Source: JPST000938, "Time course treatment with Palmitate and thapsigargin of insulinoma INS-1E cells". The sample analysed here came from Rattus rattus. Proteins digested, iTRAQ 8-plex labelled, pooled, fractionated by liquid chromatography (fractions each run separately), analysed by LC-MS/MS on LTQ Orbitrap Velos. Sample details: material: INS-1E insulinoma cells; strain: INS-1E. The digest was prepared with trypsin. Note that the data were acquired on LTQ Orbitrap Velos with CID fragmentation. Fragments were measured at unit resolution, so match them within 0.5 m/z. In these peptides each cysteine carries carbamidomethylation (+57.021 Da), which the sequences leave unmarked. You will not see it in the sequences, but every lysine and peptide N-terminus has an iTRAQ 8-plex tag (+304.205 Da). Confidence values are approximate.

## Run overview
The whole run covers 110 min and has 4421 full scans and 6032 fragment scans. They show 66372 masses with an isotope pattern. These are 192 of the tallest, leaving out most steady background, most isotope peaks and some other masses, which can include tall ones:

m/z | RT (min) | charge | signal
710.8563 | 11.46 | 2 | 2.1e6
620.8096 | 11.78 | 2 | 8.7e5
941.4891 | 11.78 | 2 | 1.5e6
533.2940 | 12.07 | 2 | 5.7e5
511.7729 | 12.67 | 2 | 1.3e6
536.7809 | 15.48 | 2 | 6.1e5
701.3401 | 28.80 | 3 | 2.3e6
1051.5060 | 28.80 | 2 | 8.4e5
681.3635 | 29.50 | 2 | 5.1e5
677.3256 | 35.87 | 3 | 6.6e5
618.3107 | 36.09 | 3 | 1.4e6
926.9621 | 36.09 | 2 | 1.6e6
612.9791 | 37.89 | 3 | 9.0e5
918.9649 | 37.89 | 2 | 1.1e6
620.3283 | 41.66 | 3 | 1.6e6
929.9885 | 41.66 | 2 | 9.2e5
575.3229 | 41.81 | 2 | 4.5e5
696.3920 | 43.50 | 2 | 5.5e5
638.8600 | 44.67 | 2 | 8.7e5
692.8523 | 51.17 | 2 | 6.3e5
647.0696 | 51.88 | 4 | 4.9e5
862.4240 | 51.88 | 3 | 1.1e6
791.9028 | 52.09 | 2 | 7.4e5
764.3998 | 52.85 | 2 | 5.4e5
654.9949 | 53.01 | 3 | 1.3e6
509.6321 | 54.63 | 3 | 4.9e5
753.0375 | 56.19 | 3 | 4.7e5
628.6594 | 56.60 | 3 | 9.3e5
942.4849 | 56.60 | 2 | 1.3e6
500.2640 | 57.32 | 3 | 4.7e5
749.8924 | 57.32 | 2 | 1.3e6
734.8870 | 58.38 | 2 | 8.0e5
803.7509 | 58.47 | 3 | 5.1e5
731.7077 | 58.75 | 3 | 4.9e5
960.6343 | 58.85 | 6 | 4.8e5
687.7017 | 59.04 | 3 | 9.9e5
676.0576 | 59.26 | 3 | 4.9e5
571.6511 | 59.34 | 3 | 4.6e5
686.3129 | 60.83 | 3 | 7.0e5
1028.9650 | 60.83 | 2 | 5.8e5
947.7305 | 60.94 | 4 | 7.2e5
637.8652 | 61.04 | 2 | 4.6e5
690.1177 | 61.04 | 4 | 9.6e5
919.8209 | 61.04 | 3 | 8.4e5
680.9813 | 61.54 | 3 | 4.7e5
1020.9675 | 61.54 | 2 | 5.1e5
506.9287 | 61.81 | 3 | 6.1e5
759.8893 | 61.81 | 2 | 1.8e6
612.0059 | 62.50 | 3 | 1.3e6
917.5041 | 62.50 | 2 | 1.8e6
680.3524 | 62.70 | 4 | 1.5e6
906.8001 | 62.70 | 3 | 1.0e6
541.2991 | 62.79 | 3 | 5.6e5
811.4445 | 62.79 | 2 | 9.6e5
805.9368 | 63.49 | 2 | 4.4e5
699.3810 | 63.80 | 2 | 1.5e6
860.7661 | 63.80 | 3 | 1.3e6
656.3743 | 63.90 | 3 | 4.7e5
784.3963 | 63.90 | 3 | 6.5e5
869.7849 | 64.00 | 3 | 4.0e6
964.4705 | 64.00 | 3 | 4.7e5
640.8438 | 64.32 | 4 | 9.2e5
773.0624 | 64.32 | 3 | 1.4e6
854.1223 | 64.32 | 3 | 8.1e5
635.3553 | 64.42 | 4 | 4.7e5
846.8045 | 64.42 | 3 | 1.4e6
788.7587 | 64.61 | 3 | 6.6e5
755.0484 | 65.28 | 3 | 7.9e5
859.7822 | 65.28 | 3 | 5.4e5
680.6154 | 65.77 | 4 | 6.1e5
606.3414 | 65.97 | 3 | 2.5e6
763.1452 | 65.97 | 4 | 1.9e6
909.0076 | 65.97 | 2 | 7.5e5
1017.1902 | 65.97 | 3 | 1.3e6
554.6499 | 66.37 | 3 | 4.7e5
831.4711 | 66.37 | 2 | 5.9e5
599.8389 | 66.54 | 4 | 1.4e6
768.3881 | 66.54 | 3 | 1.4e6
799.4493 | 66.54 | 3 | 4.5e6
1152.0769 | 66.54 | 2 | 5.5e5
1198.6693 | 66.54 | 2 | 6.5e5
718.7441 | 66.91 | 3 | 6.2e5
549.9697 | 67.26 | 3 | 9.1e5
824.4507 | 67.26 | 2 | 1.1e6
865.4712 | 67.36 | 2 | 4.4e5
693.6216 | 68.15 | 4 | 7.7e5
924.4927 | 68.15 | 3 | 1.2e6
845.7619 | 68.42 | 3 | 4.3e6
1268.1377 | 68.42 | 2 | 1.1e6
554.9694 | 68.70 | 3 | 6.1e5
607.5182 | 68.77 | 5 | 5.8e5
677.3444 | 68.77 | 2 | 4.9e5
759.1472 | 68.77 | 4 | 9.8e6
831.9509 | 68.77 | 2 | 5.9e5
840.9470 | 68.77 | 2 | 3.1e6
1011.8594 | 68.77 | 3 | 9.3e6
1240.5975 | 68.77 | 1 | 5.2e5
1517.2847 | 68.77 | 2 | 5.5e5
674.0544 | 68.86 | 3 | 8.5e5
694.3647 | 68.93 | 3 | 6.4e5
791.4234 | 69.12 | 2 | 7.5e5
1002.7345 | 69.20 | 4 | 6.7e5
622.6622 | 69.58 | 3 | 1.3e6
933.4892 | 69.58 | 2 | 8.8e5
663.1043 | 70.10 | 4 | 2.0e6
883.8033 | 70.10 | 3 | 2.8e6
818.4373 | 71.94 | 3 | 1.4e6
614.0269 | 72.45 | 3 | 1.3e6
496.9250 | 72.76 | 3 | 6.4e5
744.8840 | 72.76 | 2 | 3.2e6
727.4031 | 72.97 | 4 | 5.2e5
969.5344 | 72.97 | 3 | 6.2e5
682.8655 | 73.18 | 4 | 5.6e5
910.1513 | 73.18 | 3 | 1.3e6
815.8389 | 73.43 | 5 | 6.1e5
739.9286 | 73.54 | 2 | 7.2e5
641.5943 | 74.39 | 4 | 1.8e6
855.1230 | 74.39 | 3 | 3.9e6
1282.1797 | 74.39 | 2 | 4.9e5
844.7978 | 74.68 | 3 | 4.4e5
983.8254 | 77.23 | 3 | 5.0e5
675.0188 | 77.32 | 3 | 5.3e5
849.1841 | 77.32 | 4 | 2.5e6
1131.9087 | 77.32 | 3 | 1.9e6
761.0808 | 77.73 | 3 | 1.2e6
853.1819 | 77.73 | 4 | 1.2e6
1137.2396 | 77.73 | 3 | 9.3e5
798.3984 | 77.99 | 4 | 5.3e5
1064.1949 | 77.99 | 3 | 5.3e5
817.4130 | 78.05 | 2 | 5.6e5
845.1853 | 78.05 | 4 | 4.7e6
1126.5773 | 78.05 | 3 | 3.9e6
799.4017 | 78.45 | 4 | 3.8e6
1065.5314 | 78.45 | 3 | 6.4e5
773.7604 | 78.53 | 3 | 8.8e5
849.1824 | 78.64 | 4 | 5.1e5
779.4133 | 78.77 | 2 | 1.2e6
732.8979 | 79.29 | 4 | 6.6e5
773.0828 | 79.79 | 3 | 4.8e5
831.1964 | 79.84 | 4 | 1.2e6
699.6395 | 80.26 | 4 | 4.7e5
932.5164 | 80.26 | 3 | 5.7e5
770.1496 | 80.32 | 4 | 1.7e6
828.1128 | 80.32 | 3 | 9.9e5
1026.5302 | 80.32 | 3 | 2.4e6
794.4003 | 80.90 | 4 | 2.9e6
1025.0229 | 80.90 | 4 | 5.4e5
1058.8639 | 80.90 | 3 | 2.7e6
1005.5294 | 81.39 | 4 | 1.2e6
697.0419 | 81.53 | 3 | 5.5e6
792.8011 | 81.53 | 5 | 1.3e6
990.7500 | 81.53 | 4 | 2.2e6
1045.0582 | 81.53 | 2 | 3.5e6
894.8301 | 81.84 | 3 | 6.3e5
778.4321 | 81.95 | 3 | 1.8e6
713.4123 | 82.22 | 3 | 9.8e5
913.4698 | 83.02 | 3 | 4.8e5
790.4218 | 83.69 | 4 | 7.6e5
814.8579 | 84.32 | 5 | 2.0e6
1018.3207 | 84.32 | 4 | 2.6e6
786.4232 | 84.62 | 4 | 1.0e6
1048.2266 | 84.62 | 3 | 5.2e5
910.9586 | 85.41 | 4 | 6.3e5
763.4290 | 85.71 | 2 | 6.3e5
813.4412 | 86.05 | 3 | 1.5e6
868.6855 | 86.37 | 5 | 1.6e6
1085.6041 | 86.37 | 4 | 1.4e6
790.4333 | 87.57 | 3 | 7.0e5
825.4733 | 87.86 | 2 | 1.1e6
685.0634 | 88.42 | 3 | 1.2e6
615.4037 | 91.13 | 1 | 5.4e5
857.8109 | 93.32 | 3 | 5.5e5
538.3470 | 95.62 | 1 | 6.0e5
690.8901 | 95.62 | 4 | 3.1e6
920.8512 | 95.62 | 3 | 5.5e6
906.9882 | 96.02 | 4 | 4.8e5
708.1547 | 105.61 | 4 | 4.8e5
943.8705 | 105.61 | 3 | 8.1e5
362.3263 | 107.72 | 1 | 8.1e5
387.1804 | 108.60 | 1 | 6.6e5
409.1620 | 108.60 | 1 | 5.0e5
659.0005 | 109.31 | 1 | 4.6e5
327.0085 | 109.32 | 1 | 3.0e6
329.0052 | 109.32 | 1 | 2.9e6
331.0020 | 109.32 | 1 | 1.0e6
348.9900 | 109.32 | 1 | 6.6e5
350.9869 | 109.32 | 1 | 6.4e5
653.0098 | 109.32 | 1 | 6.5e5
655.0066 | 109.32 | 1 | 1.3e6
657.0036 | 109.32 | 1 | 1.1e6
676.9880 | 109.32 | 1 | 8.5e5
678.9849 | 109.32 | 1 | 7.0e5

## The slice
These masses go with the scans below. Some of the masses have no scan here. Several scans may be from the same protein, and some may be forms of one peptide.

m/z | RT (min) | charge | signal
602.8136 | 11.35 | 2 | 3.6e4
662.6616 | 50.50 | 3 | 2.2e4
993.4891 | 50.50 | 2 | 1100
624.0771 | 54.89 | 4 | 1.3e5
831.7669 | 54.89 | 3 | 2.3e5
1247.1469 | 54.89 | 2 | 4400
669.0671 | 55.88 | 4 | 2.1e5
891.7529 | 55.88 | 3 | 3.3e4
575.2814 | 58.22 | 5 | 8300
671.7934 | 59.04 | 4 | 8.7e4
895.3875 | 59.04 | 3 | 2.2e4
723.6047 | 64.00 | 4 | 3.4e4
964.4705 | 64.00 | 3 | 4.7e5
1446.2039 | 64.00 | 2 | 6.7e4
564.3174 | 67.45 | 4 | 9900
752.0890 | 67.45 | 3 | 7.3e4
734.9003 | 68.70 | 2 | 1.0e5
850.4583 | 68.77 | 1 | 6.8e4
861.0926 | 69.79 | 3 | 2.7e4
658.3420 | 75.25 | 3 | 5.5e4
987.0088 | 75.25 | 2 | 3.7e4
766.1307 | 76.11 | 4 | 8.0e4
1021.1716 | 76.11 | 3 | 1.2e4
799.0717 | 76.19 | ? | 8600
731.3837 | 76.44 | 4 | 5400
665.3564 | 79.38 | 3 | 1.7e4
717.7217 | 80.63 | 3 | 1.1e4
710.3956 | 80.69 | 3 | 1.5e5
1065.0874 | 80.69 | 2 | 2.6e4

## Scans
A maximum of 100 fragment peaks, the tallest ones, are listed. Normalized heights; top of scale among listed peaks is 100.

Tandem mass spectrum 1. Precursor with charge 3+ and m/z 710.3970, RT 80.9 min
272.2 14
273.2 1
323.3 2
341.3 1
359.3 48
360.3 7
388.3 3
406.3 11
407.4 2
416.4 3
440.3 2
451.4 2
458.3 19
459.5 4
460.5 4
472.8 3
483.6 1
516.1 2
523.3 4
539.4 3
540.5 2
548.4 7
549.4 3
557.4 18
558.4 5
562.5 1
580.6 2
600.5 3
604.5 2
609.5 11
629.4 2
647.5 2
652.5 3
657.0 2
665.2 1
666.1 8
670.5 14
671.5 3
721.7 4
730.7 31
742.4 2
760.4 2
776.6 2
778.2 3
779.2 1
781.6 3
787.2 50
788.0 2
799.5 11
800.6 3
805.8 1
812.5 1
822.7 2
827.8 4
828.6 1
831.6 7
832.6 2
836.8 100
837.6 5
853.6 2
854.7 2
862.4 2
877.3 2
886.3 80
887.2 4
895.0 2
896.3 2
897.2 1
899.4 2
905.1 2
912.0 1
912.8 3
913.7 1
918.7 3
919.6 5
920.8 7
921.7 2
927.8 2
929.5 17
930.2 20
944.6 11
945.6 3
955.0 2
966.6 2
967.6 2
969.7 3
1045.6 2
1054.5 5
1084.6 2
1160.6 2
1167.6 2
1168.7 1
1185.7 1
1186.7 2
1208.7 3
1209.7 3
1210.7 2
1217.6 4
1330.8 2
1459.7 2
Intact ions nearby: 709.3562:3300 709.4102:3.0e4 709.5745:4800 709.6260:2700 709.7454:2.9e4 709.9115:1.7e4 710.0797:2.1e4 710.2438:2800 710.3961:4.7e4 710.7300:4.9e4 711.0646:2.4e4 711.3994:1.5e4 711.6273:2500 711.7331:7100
Fragment annotation:
272.2	y2+ +PR
359.3	y3+ +S
458.3	y4+ +V
557.4	y5+ +V
670.5	y6+ +I
799.5	y7+ +E
969.7	y9+ +GL
1084.6	y10+ +D
1185.7	y11+ +T
406.3	b1+ +T
760.4	b4+ +PQE
831.6	b5+ +A
944.6	b6+ +I
1045.6	b7+ +T
1160.6	b8+ +D
1217.6	b9+ +G
609.5	b9++
1330.8	b10+ +L
666.1	b10++
1459.7	b11+ +E
730.7	b11++
787.2	b12++ +I
836.8	b13++ +V
886.3	b14++ +V
929.5	b15++ +S
440.3	y4-H2O+
539.4	y5-H2O+
652.5	y6-H2O+
781.6	y7-H2O+
742.4	b4-H2O+
600.5	b9-H2O++
360.3	y3+ isotope
407.4	b1+ isotope
459.5	y4+ isotope
558.4	y5+ isotope
671.5	y6+ isotope
800.6	y7+ isotope
832.6	b5+ isotope
945.6	b6+ isotope
Suggested sequence: TPQEAITDGLEIVVSPR (very high)

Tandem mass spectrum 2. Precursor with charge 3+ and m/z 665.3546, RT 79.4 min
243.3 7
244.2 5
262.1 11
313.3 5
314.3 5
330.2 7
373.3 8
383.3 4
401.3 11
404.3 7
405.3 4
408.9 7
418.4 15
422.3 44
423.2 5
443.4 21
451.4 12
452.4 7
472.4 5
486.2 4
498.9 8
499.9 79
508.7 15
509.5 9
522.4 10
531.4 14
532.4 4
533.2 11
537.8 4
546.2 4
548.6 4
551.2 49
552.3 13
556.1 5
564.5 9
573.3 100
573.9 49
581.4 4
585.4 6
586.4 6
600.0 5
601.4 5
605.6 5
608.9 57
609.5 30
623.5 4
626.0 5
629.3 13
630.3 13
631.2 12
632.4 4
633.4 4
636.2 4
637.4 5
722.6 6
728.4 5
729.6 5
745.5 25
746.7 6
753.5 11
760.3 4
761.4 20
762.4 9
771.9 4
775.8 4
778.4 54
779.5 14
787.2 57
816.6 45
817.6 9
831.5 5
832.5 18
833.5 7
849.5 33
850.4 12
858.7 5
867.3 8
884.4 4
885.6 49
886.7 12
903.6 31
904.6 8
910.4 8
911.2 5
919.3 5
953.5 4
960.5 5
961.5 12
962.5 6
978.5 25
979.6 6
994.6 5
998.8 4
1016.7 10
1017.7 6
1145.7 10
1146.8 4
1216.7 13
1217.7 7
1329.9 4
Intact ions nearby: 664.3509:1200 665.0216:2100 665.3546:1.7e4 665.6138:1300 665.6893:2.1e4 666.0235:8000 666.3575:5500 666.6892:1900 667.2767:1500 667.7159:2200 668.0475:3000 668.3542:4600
Fragment annotation:
262.1	y2+ +SR
422.3	y3+ +C
551.2	y4+ +E
778.4	y6+ +LN
849.5	y7+ +A
978.5	y8+ +E
418.4	b1+ +I
531.4	b2+ +L
745.5	b4+ +DV
816.6	b5+ +A
903.6	b6+ +S
1016.7	b7+ +L
508.7	b7++
1145.7	b8+ +E
573.3	b8++
1216.7	b9+ +A
608.9	b9++
1329.9	b10+ +L
722.6	b11++ +N
787.2	b12++ +E
404.3	y3-H2O+
533.2	y4-H2O+
761.4	y6-NH3+
831.5	y7-H2O+
960.5	y8-H2O+
961.5	y8-NH3+
885.6	b6-H2O+
499.9	b7-H2O++
564.5	b8-H2O++
423.2	y3+ isotope
532.4	b2+ isotope
552.3	y4+ isotope
746.7	b4+ isotope
762.4	y6-NH3+ isotope
779.5	y6+ isotope
817.6	b5+ isotope
850.4	y7+ isotope
886.7	b6-H2O+ isotope
904.6	b6+ isotope
962.5	y8-NH3+ isotope
979.6	y8+ isotope
1017.7	b7+ isotope
1146.8	b8+ isotope
1217.7	b9+ isotope
Suggested sequence: ILDVASLEALNECSR (very high)

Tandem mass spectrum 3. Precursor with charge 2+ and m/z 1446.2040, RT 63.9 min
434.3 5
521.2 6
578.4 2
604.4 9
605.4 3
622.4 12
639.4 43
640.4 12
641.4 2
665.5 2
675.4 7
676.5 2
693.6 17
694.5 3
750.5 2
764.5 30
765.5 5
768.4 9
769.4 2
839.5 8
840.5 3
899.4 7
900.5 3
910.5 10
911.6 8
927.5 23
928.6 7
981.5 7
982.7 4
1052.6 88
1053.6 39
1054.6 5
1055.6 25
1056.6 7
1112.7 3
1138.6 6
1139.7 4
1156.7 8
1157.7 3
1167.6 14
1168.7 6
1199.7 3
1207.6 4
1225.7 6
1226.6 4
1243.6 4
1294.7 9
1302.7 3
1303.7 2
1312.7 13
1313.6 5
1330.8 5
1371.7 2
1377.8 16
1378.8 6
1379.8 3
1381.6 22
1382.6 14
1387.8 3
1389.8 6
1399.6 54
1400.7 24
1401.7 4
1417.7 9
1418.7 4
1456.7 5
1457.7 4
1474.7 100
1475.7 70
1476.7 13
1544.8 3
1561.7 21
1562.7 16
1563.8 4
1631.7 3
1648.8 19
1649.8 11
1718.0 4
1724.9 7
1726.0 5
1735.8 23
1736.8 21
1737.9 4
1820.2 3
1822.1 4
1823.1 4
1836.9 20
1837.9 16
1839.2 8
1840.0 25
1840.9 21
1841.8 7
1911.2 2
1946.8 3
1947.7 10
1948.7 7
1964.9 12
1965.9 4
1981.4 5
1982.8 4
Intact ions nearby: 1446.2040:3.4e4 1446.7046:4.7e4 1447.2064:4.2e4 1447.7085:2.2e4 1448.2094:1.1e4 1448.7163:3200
Fragment annotation:
639.4	y5+
768.4	y6+ +E
839.5	y7+ +A
910.5	y8+ +A
981.5	y9+ +A
1052.6	y10+ +A
1167.6	y11+ +D
1377.8	y13+ +PI
1474.7	y14+ +P
1561.7	y15+ +S
1648.8	y16+ +S
1735.8	y17+ +S
1836.9	y18+ +T
1964.9	y19+ +Q
434.3	b1+ +E
521.2	b2+ +S
622.4	b3+ +T
693.6	b4+ +A
764.5	b5+ +A
927.5	b6+ +Y
1055.6	b7+ +Q
1156.7	b8+ +T
1243.6	b9+ +S
1330.8	b10+ +S
1417.7	b11+ +S
1724.9	b14+ +PPI
1840.0	b15+ +D
750.5	y6-H2O+
1456.7	y14-H2O+
1544.8	y15-NH3+
1718.0	y17-H2O+
604.4	b3-H2O+
675.4	b4-H2O+
1138.6	b8-H2O+
1225.7	b9-H2O+
1312.7	b10-H2O+
1399.6	b11-H2O+
1822.1	b15-H2O+
665.5	a4+
1302.7	a10+
1389.8	a11+
640.4	y5+ isotope
676.5	b4-H2O+ isotope
694.5	b4+ isotope
765.5	b5+ isotope
769.4	y6+ isotope
840.5	y7+ isotope
911.6	y8+ isotope
928.6	b6+ isotope
982.7	y9+ isotope
1053.6	y10+ isotope
1056.6	b7+ isotope
1157.7	b8+ isotope
1168.7	y11+ isotope
1313.6	b10-H2O+ isotope
1378.8	y13+ isotope
1418.7	b11+ isotope
1475.7	y14+ isotope
1562.7	y15+ isotope
1649.8	y16+ isotope
1726.0	b14+ isotope
1736.8	y17+ isotope
1837.9	y18+ isotope
1840.9	b15+ isotope
1965.9	y19+ isotope
Suggested sequence: ESTAAYQTSSSPPIDAAAAEPYGFR (very high)

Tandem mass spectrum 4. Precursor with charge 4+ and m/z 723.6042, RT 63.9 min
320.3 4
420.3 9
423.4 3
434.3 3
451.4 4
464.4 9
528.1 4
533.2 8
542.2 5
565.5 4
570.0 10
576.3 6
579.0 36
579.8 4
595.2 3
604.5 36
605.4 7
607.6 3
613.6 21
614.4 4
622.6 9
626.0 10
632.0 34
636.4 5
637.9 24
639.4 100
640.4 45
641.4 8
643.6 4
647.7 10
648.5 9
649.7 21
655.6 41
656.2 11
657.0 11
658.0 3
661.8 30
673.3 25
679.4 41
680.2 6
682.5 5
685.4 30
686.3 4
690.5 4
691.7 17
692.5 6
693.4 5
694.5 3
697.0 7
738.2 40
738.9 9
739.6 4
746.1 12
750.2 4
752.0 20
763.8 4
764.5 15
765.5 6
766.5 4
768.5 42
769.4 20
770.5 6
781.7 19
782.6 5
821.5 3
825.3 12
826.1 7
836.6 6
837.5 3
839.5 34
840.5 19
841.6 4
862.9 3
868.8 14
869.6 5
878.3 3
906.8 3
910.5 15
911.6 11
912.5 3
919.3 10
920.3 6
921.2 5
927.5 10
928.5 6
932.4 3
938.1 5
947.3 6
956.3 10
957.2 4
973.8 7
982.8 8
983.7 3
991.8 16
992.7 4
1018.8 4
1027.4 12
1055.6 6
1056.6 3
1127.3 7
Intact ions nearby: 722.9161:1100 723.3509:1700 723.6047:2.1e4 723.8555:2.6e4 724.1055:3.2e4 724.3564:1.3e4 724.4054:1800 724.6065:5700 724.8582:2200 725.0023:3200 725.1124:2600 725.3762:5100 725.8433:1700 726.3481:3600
The same neutral mass as scan 3, at another charge and at about the same time. Recurring here: that scan's b1+, b5+, b6+, b7+, y5+, y6+, y7+ and y8+.
Fragment annotation:
639.4	y5+
768.5	y6+ +E
839.5	y7+ +A
420.3	y7++
910.5	y8+ +A
738.2	y14++
781.7	y15++ +S
825.3	y16++ +S
868.8	y17++ +S
919.3	y18++ +T
434.3	b1+ +E
764.5	b5+
927.5	b6+ +Y
464.4	b6++
1055.6	b7+ +Q
579.0	b8++ +T
956.3	b16++
991.8	b17++ +A
821.5	y7-H2O+
632.0	y12-H2O++
604.5	b3-H2O+
605.4	b3-H2O+ isotope
640.4	y5+ isotope
765.5	b5+ isotope
769.4	y6+ isotope
840.5	y7+ isotope
911.6	y8+ isotope
928.5	b6+ isotope
1056.6	b7+ isotope
Suggested sequence: ESTAAYQTSSSPPIDAAAAEPYGFR (very high)

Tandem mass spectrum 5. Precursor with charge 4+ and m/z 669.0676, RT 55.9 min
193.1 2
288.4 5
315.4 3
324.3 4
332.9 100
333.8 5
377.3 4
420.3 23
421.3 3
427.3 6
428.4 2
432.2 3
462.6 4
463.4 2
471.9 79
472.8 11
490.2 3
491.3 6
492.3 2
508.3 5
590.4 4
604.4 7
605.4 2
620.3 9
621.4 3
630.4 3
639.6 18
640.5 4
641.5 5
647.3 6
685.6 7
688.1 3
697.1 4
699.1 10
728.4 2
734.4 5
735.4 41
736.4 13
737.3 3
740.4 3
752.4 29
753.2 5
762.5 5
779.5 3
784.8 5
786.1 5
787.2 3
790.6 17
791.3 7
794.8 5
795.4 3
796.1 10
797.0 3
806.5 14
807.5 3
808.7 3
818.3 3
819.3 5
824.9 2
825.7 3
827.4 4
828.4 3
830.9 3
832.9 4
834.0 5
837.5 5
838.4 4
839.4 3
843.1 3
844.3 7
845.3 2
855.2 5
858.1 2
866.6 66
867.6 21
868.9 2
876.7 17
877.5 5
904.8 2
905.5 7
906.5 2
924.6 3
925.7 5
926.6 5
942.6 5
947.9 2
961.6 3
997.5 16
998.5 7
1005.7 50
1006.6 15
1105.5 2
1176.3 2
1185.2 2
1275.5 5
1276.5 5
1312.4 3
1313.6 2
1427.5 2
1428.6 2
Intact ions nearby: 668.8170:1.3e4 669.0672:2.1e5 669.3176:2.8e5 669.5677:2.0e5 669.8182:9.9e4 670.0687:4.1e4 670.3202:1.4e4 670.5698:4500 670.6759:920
Fragment annotation:
288.4	y2+ +LR
332.9	y5++ +GYR
779.5	y6+ +D
942.6	y7+ +Y
471.9	y7++
639.6	y10++ +GYD
752.4	y19+++
420.3	b1+ +D
491.3	b2+ +A
620.3	b3+ +E
735.4	b4+ +D
806.5	b5+ +A
905.5	b6+ +V
699.1	b10++
866.6	b13++ +GYD
947.9	b14++ +Y
1005.7	b15++ +D
796.1	b18+++ +GYR
427.3	y3-NH3+
876.7	y14-NH3++
421.3	b1+ isotope
428.4	y3-NH3+ isotope
492.3	b2+ isotope
621.4	b3+ isotope
736.4	b4+ isotope
807.5	b5+ isotope
906.5	b6+ isotope
Suggested sequence: DAEDAVYGRDGYDYDGYRLR (very high)

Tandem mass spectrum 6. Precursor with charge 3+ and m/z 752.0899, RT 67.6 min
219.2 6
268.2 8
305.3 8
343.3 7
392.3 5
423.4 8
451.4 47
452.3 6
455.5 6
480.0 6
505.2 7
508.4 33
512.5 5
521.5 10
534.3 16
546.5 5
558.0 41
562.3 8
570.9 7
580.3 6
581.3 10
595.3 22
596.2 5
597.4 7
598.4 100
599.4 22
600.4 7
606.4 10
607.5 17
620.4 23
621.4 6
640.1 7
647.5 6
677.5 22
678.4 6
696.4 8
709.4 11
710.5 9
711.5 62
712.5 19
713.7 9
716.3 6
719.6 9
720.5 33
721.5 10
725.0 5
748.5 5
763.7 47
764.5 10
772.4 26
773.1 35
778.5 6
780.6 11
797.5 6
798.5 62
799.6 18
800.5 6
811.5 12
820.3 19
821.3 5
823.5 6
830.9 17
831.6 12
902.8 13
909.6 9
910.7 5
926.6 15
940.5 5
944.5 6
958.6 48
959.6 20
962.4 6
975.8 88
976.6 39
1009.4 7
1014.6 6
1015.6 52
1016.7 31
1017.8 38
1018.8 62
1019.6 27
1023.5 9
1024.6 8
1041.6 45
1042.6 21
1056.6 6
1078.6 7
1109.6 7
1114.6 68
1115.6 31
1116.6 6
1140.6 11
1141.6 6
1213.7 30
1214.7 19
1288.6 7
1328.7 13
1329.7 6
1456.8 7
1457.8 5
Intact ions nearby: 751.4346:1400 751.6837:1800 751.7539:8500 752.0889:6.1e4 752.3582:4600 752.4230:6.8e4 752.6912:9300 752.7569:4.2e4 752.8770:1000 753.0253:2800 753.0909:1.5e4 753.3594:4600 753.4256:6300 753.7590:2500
Fragment annotation:
451.4	y1+ +K
598.4	y2+ +M[+15.9949]
711.5	y3+ +L
798.5	y4+ +S
926.6	y5+ +Q
1041.6	y6+ +D
521.5	y6++
1140.6	y7+ +V
570.9	y7++
392.3	b1+ +S
505.2	b2+ +L
677.5	b4+ +DG
748.5	b5+ +A
423.4	b6++ +P
958.6	b7+ +I
1015.6	b8+ +G
508.4	b8++
1114.6	b9+ +V
558.0	b9++
1213.7	b10+ +V
607.5	b10++
1328.7	b11+ +D
1456.8	b12+ +Q
772.4	b13++ +S
902.8	b15++ +LM[+15.9949]
580.3	y2-H2O+
581.3	y2-NH3+
909.6	y5-NH3+
1023.5	y6-H2O+
696.4	y10-H2O++
940.5	b7-H2O+
763.7	b13-H2O++
620.4	b3+ or y8++
780.6	y12-H2O++ or y4-H2O+
452.3	y1+ isotope
599.4	y2+ isotope
678.4	b4+ isotope
712.5	y3+ isotope
799.6	y4+ isotope
910.7	y5-NH3+ isotope
959.6	b7+ isotope
1016.7	b8+ isotope
1042.6	y6+ isotope
1115.6	b9+ isotope
1141.6	y7+ isotope
1214.7	b10+ isotope
1329.7	b11+ isotope
1457.8	b12+ isotope
Suggested sequence: SLDGAPIGVVDQSLM[+15.9949]K (very high)

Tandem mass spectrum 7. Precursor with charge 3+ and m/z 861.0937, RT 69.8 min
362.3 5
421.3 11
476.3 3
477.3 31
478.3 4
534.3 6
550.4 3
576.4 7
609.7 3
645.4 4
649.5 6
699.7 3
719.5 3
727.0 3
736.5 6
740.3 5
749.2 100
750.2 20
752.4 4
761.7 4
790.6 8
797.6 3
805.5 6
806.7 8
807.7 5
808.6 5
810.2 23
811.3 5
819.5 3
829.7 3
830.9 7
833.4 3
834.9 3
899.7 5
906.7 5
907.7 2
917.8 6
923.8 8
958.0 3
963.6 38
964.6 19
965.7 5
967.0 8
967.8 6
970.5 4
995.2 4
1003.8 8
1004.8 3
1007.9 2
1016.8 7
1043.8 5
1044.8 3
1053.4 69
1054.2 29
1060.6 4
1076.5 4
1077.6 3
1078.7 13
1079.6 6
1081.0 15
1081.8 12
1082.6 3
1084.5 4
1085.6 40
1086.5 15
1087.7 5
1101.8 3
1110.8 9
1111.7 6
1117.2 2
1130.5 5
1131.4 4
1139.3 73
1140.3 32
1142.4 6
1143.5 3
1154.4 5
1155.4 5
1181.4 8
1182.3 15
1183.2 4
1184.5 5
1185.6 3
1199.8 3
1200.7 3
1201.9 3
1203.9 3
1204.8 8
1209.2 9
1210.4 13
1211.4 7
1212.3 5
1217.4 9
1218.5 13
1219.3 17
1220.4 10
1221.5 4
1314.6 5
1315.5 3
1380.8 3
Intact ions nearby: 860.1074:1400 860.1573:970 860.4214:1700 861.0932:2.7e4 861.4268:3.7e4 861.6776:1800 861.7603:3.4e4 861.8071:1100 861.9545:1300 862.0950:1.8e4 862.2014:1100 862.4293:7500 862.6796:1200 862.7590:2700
Fragment annotation:
421.3	y3+ +FVR
550.4	y4+ +E
649.5	y5+ +V
805.5	y7+ +GV
963.6	y9+ +GT
1078.7	y10+ +D
749.2	y13++ +VYR
923.8	y16++ +YAD
1053.4	y18++ +VC
1110.8	y19++ +D
362.3	b1+ +G
477.3	b2+ +D
576.4	b3+ +V
736.5	b4+ +C
970.5	b6+ +YA
1085.6	b7+ +D
1184.5	b8+ +V
810.2	b11++ +YRD
967.0	b15++
1081.0	b17++ +VE
478.3	b2+ isotope
964.6	y9+ isotope
1079.6	y10+ isotope
1086.5	b7+ isotope
1185.6	b8+ isotope
Suggested sequence: GDVCYADVYRDGTGVVEFVR (very high)

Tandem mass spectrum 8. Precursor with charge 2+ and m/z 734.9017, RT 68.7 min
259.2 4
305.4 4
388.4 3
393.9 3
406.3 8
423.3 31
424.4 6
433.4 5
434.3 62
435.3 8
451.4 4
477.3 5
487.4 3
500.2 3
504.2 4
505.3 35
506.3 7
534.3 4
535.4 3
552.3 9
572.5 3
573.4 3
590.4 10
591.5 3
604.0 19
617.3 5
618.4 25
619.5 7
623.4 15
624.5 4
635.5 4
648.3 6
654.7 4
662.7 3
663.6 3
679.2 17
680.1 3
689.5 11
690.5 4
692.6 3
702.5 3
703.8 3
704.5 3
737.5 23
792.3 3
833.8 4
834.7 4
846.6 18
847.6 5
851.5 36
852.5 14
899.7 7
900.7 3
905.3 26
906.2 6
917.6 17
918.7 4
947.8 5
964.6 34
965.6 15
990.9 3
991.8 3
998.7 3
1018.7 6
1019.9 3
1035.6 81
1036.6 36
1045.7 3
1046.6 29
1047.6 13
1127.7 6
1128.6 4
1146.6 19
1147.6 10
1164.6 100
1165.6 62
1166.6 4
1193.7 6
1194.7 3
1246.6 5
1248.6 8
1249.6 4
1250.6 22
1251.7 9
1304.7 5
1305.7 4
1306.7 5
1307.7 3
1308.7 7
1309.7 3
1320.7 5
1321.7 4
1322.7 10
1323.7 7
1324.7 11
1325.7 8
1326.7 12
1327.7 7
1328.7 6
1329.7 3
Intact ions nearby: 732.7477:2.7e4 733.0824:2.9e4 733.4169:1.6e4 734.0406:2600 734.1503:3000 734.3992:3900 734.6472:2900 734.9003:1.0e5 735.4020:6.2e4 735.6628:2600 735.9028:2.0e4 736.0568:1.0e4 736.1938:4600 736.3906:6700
Fragment annotation:
423.3	y3+ +FTR
552.3	y4+ +E
623.4	y5+ +A
851.5	y7+ +DL
964.6	y8+ +L
1035.6	y9+ +A
434.3	b1+ +E
505.3	b2+ +A
618.4	b3+ +L
846.6	b5+ +DL
917.6	b6+ +A
1046.6	b7+ +E
1193.7	b8+ +F
259.2	y2-NH3+
534.3	y4-H2O+
487.4	b2-H2O+
477.3	a2+
590.4	a3+
424.4	y3+ isotope
435.3	b1+ isotope
506.3	b2+ isotope
619.5	b3+ isotope
624.5	y5+ isotope
847.6	b5+ isotope
852.5	y7+ isotope
918.7	b6+ isotope
965.6	y8+ isotope
1036.6	y9+ isotope
1047.6	b7+ isotope
1194.7	b8+ isotope
Suggested sequence: EALDLAEFTR (very high)

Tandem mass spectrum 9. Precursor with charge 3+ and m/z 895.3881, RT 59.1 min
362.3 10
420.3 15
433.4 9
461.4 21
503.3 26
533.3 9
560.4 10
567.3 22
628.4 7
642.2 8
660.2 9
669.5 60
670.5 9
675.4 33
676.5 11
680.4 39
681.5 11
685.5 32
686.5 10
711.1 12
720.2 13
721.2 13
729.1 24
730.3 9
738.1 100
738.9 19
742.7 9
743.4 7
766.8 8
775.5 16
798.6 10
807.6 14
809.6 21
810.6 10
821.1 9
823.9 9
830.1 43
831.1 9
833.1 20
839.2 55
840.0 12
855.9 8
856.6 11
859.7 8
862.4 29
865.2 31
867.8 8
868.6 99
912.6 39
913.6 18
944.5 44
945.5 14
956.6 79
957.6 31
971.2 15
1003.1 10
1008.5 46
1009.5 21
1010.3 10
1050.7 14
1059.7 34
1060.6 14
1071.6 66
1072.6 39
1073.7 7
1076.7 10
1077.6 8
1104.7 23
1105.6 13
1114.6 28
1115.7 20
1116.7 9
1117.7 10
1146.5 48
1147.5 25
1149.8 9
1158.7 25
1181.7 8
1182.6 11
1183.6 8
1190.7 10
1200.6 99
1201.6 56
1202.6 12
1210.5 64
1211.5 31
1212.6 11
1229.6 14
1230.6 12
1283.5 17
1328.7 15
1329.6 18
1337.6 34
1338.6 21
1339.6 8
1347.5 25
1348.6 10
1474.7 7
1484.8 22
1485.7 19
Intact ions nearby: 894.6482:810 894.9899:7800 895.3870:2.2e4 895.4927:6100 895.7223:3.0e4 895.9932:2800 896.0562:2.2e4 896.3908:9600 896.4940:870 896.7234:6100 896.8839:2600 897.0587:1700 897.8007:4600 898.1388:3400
Fragment annotation:
420.3	y4+
533.3	y5+ +I
680.4	y6+ +F
809.6	y7+ +E
956.6	y8+ +F
1071.6	y9+ +D
1200.6	y10+ +E
1337.6	y11+ +H
669.5	y11++
1474.7	y12+ +H
738.1	y12++
839.2	y14++ +SD
1059.7	y17++ +YYD
567.3	b2+ +M[+15.9949]D
1008.5	b5+ +YYD
1210.5	b7+ +SD
807.6	b10++ +HHE
865.2	b11++ +D
1003.1	b13++ +FE
1076.7	b14++ +F
855.9	b11-H2O++
1182.6	a7+ or y10-H2O+
681.5	y6+ isotope
810.6	y7+ isotope
957.6	y8+ isotope
1009.5	b5+ isotope
1072.6	y9+ isotope
1201.6	y10+ isotope
1211.5	b7+ isotope
1338.6	y11+ isotope
Suggested sequence: M[+15.9949]DYYDSDHHEDFEFISGTR (very high)

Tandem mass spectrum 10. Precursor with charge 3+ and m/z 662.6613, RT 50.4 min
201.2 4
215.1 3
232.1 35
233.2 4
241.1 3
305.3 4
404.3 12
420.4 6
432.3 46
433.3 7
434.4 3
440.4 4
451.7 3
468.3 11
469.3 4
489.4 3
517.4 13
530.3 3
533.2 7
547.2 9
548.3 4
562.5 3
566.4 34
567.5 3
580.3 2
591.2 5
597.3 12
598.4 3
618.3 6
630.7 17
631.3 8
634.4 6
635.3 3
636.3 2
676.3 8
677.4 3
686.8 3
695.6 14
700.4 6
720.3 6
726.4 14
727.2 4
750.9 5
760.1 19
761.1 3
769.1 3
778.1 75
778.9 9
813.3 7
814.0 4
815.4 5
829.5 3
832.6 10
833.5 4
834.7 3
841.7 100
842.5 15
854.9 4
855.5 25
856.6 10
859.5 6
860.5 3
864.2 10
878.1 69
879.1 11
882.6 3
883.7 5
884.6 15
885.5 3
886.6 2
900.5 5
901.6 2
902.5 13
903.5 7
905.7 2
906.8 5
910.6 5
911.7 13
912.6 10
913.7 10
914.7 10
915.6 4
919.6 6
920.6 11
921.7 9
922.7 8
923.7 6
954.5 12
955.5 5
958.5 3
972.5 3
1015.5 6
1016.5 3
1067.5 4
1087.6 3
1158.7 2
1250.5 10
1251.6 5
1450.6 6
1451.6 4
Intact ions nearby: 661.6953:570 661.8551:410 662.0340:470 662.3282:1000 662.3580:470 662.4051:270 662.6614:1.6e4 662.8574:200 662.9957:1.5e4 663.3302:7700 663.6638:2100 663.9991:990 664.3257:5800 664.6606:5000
Fragment annotation:
232.1	y2+ +GR
432.3	y4+ +AE
547.2	y5+ +D
676.3	y6+ +E
566.4	y10++
630.7	y11++ +E
695.6	y12++ +E
760.1	y13++ +E
468.3	b1+ +Y
597.3	b2+ +E
726.4	b3+ +E
855.5	b4+ +E
954.5	b5+ +V
1067.5	b6+ +L
778.1	b10++
878.1	b12++ +AE
215.1	y2-NH3+
530.3	y5-NH3+
815.4	y7-NH3+
1015.5	y9-NH3+
440.4	a1+
433.3	y4+ isotope
469.3	b1+ isotope
548.3	y5+ isotope
598.4	b2+ isotope
677.4	y6+ isotope
727.2	b3+ isotope
856.6	b4+ isotope
955.5	b5+ isotope
1016.5	y9-NH3+ isotope
Suggested sequence: YEEEVLSREDAEGR (very high)

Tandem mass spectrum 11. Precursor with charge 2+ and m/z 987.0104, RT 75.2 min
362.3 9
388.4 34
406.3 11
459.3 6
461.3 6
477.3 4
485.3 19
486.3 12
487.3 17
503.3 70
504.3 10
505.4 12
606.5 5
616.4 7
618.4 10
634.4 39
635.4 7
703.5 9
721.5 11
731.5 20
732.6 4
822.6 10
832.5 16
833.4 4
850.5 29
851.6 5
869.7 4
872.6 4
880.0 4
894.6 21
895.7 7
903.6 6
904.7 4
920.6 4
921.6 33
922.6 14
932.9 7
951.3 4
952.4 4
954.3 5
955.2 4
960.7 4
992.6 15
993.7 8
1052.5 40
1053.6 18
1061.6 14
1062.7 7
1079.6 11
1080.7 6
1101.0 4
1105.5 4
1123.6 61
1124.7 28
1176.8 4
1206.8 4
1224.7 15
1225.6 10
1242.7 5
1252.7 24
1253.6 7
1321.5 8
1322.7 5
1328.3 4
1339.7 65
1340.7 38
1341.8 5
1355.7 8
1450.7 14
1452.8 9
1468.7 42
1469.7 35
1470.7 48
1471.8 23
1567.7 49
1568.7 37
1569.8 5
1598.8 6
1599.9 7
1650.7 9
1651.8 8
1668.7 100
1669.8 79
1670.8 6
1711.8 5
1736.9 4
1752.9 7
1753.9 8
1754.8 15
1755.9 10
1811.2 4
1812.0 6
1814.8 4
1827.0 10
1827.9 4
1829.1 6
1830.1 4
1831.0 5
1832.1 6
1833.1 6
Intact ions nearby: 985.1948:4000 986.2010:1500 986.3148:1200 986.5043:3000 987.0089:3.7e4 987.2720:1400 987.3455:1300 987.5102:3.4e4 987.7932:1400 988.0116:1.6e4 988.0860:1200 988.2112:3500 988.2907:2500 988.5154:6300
Fragment annotation:
503.3	y4+
618.4	y5+ +D
731.5	y6+ +L
894.6	y7+ +Y
1052.5	y9+ +AS
1123.6	y10+ +A
1252.7	y11+ +E
1339.7	y12+ +S
1468.7	y13+ +E
1567.7	y14+ +V
406.3	b1+ +T
505.4	b2+ +V
634.4	b3+ +E
721.5	b4+ +S
850.5	b5+ +E
921.6	b6+ +A
992.6	b7+ +A
1079.6	b8+ +S
1242.7	b9+ +Y
1355.7	b10+ +L
1470.7	b11+ +D
1598.8	b12+ +Q
1711.8	b13+ +I
485.3	y4-H2O+
1450.7	y13-H2O+
487.3	b2-H2O+
616.4	b3-H2O+
703.5	b4-H2O+
832.5	b5-H2O+
903.6	b6-H2O+
1061.6	b8-H2O+
1224.7	b9-H2O+
1452.8	b11-H2O+
477.3	a2+
606.5	a3+
822.6	a5+
504.3	y4+ isotope
635.4	b3+ isotope
732.6	y6+ isotope
833.4	b5-H2O+ isotope
851.6	b5+ isotope
895.7	y7+ isotope
904.7	b6-H2O+ isotope
922.6	b6+ isotope
993.7	b7+ isotope
1053.6	y9+ isotope
1062.7	b8-H2O+ isotope
1080.7	b8+ isotope
1124.7	y10+ isotope
1225.6	b9-H2O+ isotope
1253.6	y11+ isotope
1340.7	y12+ isotope
1469.7	y13+ isotope
1471.8	b11+ isotope
1568.7	y14+ isotope
Suggested sequence: TVESEAASYLDQISR (very high)

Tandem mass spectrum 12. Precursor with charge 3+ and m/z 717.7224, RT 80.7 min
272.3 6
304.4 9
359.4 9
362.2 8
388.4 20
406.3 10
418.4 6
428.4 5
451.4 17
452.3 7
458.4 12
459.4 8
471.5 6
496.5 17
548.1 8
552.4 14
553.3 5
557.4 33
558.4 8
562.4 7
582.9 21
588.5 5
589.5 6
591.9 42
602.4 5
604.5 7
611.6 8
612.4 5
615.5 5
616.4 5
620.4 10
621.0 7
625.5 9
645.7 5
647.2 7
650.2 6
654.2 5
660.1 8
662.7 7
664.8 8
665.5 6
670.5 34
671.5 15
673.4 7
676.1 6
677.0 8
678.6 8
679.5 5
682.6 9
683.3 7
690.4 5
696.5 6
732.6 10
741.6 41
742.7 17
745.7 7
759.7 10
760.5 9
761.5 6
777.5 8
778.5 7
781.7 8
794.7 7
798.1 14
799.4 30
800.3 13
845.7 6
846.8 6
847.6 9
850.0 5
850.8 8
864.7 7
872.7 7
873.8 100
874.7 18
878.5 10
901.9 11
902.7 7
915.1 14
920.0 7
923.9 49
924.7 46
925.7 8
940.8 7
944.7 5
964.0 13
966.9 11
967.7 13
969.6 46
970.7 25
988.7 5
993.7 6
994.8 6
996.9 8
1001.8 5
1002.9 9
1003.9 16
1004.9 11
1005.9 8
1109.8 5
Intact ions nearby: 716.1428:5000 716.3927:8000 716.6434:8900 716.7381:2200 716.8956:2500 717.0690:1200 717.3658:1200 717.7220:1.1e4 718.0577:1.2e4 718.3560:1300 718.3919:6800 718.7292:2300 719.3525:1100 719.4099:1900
Compared with scan 1, this peptide measures about 21.98 Da heavier. Recurring here: that scan's b6+, y2+, y3+, y4+, y5+, y6+, y7+ and y9+. Shifted by that mass, divided by the ion's charge: that scan's b9++ to 620.4, b11++ to 741.6, b12++ to 798.1, b13++ to 847.6.
Fragment annotation:
272.3	y2+ +PR
359.4	y3+ +S
458.4	y4+ +V
557.4	y5+ +V
670.5	y6+ +I
799.4	y7+ +E
969.6	y9+ +GL
604.5	y11++ +TD[+21.9819]
696.5	y13++ +AI
873.8	y16++ +PQE
406.3	b1+ +T
944.7	b6+
591.9	b8++ +TD[+21.9819]
620.4	b9++ +G
741.6	b11++ +LE
798.1	b12++ +I
847.6	b13++ +V
582.9	b8-H2O++
611.6	b9-H2O++
732.6	b11-H2O++
558.4	y5+ isotope
671.5	y6+ isotope
800.3	y7+ isotope
970.7	y9+ isotope
Suggested sequence: TPQEAITDGLEIVVSPR with a sodium ion in place of a proton (+21.982 Da) (unlocalised) (high)

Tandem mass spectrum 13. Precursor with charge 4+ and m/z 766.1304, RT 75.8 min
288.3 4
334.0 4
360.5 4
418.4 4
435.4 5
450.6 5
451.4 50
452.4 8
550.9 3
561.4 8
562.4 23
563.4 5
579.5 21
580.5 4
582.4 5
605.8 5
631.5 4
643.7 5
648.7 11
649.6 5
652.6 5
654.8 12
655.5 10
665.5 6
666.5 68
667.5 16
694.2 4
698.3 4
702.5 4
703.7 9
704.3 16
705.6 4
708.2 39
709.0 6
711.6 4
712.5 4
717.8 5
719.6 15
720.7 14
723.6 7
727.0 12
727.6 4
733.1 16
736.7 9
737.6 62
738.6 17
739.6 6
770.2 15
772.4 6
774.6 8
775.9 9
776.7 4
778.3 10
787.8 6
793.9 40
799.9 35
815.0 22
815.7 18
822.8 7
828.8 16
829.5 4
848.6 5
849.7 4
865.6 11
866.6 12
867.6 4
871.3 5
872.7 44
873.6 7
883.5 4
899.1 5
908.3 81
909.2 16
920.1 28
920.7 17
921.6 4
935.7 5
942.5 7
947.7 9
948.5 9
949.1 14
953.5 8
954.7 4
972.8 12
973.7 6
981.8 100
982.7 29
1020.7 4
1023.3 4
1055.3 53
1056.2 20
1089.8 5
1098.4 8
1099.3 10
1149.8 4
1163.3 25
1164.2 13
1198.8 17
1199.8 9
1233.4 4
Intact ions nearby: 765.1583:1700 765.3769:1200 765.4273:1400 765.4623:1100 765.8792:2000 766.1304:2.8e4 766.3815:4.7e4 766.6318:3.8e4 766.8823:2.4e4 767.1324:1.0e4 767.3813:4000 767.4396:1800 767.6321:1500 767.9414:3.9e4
Fragment annotation:
451.4	y1+ +K
579.5	y2+ +Q
666.5	y3+ +S
737.6	y4+ +A
866.6	y5+ +E
953.5	y6+ +S
418.4	b1+ +I
774.6	b4+ +LQD
1020.7	b6+ +FV
1149.8	b7+ +E
708.2	b9++ +HQ
815.0	b11++ +VD
872.7	b12++ +D
908.3	b13++ +A
981.8	b14++ +M[+15.9949]
1055.3	b15++ +M[+15.9949]
1163.3	b17++ +SE
1198.8	b18++ +A
562.4	y2-NH3+
719.6	y4-H2O+
848.6	y5-H2O+
935.7	y6-H2O+
972.8	b14-H2O++
631.5	a3+
452.4	y1+ isotope
563.4	y2-NH3+ isotope
580.5	y2+ isotope
667.5	y3+ isotope
738.6	y4+ isotope
867.6	y5+ isotope
954.7	y6+ isotope
Suggested sequence: ILQDFVEHQVDDAM[+15.9949]M[+15.9949]SEASQK (very high)

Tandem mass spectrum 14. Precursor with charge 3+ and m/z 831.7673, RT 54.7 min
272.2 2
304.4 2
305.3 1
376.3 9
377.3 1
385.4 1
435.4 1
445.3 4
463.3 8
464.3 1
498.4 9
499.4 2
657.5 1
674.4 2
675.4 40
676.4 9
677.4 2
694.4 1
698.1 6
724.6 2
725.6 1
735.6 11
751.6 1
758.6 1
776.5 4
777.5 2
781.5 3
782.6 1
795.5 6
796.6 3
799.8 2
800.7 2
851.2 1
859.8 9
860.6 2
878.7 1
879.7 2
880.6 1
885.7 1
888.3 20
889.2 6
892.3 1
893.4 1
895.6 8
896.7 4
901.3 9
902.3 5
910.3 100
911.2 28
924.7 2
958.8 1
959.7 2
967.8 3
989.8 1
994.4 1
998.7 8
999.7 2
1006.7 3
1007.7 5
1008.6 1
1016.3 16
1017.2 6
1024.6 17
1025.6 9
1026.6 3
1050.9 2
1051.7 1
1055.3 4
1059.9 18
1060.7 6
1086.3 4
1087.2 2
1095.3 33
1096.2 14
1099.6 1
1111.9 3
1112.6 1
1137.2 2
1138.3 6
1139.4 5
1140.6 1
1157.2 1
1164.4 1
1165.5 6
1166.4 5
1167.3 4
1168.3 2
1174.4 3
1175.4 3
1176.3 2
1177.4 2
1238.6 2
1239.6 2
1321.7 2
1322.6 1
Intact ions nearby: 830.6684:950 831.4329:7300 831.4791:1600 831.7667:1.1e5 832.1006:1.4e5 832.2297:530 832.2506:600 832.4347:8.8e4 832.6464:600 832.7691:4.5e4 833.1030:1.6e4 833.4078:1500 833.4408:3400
Fragment annotation:
272.2	y2+ +PR
498.4	y4+ +LL
724.6	y6+ +PE
781.5	y7+ +G
895.6	y8+ +N
1024.6	y9+ +E
698.1	y12++ +RVD
859.8	y15++ +PPE
910.3	y16++ +T
1016.3	y18++ +PD
1059.9	y19++ +S
376.3	b1+ +A
463.3	b2+ +S
675.4	b4+ +PD
776.5	b5+ +T
735.6	b11++
998.7	b16++
1055.3	b17++ +L
1006.7	y9-H2O+
445.3	b2-H2O+
901.3	y16-H2O++ or y16-NH3++
377.3	b1+ isotope
464.3	b2+ isotope
499.4	y4+ isotope
676.4	b4+ isotope
725.6	y6+ isotope
777.5	b5+ isotope
782.6	y7+ isotope
896.7	y8+ isotope
1025.6	y9+ isotope
Suggested sequence: ASPDTPPERVDENGPELLPR (very high)

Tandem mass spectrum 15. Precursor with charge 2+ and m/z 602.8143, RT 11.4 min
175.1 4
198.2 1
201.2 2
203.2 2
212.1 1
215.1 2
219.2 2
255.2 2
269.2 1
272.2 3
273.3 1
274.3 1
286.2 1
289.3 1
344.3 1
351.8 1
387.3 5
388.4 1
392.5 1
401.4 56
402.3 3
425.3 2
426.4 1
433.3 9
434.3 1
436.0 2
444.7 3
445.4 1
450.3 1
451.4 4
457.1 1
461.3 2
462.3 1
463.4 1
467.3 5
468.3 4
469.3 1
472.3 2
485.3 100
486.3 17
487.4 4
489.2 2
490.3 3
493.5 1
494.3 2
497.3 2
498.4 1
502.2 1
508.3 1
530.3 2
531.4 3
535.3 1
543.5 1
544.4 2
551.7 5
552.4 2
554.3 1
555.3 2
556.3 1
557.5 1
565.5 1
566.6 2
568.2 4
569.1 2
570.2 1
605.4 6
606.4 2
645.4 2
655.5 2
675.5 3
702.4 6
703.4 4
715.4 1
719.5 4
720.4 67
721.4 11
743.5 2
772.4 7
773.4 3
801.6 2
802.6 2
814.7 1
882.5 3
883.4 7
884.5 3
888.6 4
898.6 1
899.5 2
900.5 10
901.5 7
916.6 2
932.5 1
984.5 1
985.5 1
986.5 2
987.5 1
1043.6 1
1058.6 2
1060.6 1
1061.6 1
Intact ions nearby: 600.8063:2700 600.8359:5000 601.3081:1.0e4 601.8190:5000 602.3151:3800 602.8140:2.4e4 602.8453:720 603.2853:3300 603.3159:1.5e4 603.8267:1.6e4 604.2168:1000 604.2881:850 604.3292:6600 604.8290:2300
Fragment annotation:
175.1	y1+ +R
485.3	y5+
772.4	y8+ +GDD
433.3	b1+ +Q
490.3	b2+ +G
605.4	b3+ +D
720.4	b4+ +D
272.2	y3-NH3+
467.3	y5-H2O+
702.4	b4-H2O+
888.6	a6+
434.3	b1+ isotope
486.3	y5+ isotope
606.4	b3+ isotope
721.4	b4+ isotope
773.4	y8+ isotope
Suggested sequence: QGDDPVGGR (very high)

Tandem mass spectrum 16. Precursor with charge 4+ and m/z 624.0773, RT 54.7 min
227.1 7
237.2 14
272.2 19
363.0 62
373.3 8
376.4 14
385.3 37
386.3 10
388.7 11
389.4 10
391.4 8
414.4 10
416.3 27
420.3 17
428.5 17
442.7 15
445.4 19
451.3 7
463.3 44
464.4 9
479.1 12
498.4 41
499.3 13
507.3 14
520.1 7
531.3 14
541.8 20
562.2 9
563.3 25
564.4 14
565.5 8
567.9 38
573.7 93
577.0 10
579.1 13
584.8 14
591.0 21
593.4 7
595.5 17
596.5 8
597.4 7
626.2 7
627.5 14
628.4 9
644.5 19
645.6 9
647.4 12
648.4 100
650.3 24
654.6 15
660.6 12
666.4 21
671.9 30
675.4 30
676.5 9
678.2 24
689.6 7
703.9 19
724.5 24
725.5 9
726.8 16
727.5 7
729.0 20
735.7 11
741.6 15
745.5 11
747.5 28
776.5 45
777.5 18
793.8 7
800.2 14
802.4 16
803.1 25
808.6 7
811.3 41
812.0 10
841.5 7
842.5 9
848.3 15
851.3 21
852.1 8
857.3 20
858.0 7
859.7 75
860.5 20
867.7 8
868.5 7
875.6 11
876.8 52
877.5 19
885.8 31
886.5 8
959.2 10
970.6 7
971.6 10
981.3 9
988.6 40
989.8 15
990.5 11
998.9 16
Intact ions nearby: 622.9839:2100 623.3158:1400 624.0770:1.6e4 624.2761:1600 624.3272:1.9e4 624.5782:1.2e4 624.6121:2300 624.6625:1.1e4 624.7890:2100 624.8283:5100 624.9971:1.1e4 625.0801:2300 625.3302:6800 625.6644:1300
The same neutral mass as scan 14, at another charge and at about the same time. Recurring here: scan 14's b2+, b4+, b5+, b11++, y2+, y4+, y6+ and y15++.
Fragment annotation:
272.2	y2+ +PR
385.3	y3+ +L
498.4	y4+ +L
627.5	y5+ +E
724.5	y6+ +P
363.0	y6++
811.3	y14++
859.7	y15++ +P
573.7	y15+++
376.4	b1+ +A
463.3	b2+ +S
675.4	b4+ +PD
776.5	b5+ +T
970.6	b7+ +PP
735.7	b11++
800.2	b12++ +E
885.8	b14++ +NG
647.4	a4+
386.3	y3+ isotope
464.4	b2+ isotope
499.3	y4+ isotope
676.5	b4+ isotope
725.5	y6+ isotope
777.5	b5+ isotope
Suggested sequence: ASPDTPPERVDENGPELLPR (very high)

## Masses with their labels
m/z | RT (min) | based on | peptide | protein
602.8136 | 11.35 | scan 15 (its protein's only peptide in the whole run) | QGDDPVGGR | Tns3 (rests on one peptide)
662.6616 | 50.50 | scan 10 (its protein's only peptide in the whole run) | YEEEVLSREDAEGR | Nefl (rests on one peptide)
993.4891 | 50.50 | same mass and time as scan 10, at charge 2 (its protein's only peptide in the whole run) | YEEEVLSREDAEGR | Nefl (rests on one peptide)
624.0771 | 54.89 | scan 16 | ASPDTPPERVDENGPELLPR | Gcn1
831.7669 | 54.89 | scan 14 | ASPDTPPERVDENGPELLPR | Gcn1
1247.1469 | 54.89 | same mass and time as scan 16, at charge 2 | ASPDTPPERVDENGPELLPR | Gcn1
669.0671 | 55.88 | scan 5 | DAEDAVYGRDGYDYDGYRLR | Srsf1
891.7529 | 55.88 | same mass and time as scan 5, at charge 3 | DAEDAVYGRDGYDYDGYRLR | Srsf1
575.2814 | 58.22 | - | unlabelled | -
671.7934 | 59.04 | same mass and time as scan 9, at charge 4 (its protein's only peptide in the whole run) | M[+15.9949]DYYDSDHHEDFEFISGTR | Papss1 (rests on one peptide)
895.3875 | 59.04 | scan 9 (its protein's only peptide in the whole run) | M[+15.9949]DYYDSDHHEDFEFISGTR | Papss1 (rests on one peptide)
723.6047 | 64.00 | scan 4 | ESTAAYQTSSSPPIDAAAAEPYGFR | Map1b
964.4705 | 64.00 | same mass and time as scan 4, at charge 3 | ESTAAYQTSSSPPIDAAAAEPYGFR | Map1b
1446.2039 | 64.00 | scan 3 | ESTAAYQTSSSPPIDAAAAEPYGFR | Map1b
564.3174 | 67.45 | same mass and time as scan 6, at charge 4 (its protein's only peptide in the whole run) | SLDGAPIGVVDQSLM[+15.9949]K | Epb41l2 (rests on one peptide)
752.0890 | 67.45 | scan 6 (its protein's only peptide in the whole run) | SLDGAPIGVVDQSLM[+15.9949]K | Epb41l2 (rests on one peptide)
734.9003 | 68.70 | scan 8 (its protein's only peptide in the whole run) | EALDLAEFTR | Fundc2 (rests on one peptide)
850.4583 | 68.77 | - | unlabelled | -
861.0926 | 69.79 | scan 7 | GDVCYADVYRDGTGVVEFVR | Srsf1
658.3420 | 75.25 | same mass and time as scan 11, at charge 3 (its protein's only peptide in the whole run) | TVESEAASYLDQISR | Psme3 (rests on one peptide)
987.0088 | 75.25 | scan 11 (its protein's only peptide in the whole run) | TVESEAASYLDQISR | Psme3 (rests on one peptide)
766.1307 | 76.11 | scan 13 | ILQDFVEHQVDDAM[+15.9949]M[+15.9949]SEASQK | Asns
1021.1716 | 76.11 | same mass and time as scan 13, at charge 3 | ILQDFVEHQVDDAM[+15.9949]M[+15.9949]SEASQK | Asns
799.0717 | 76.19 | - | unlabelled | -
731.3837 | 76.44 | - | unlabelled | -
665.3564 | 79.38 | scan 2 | ILDVASLEALNECSR | Gcn1
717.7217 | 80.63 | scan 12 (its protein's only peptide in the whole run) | TPQEAITDGLEIVVSPR with a sodium ion in place of a proton (+21.982 Da) (unlocalised) | Rnf2 (rests on one peptide)
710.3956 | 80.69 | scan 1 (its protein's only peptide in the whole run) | TPQEAITDGLEIVVSPR | Rnf2 (rests on one peptide)
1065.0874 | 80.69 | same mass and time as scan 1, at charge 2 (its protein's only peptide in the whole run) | TPQEAITDGLEIVVSPR | Rnf2 (rests on one peptide)

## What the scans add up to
- Scans 2, 14 and 16: 2 peptides of Stalled ribosome sensor GCN1 (Gcn1, F1LRI5, Rattus norvegicus). These scans cover residues 1018-1037 and 2635-2649 of its 2671 residues.
- Scans 5 and 7: 2 peptides of Serine/arginine-rich splicing factor 1 (Srsf1, A0A8I6GMR8, Rattus norvegicus). These scans cover residues 66-85 and 145-164 of its 253 residues.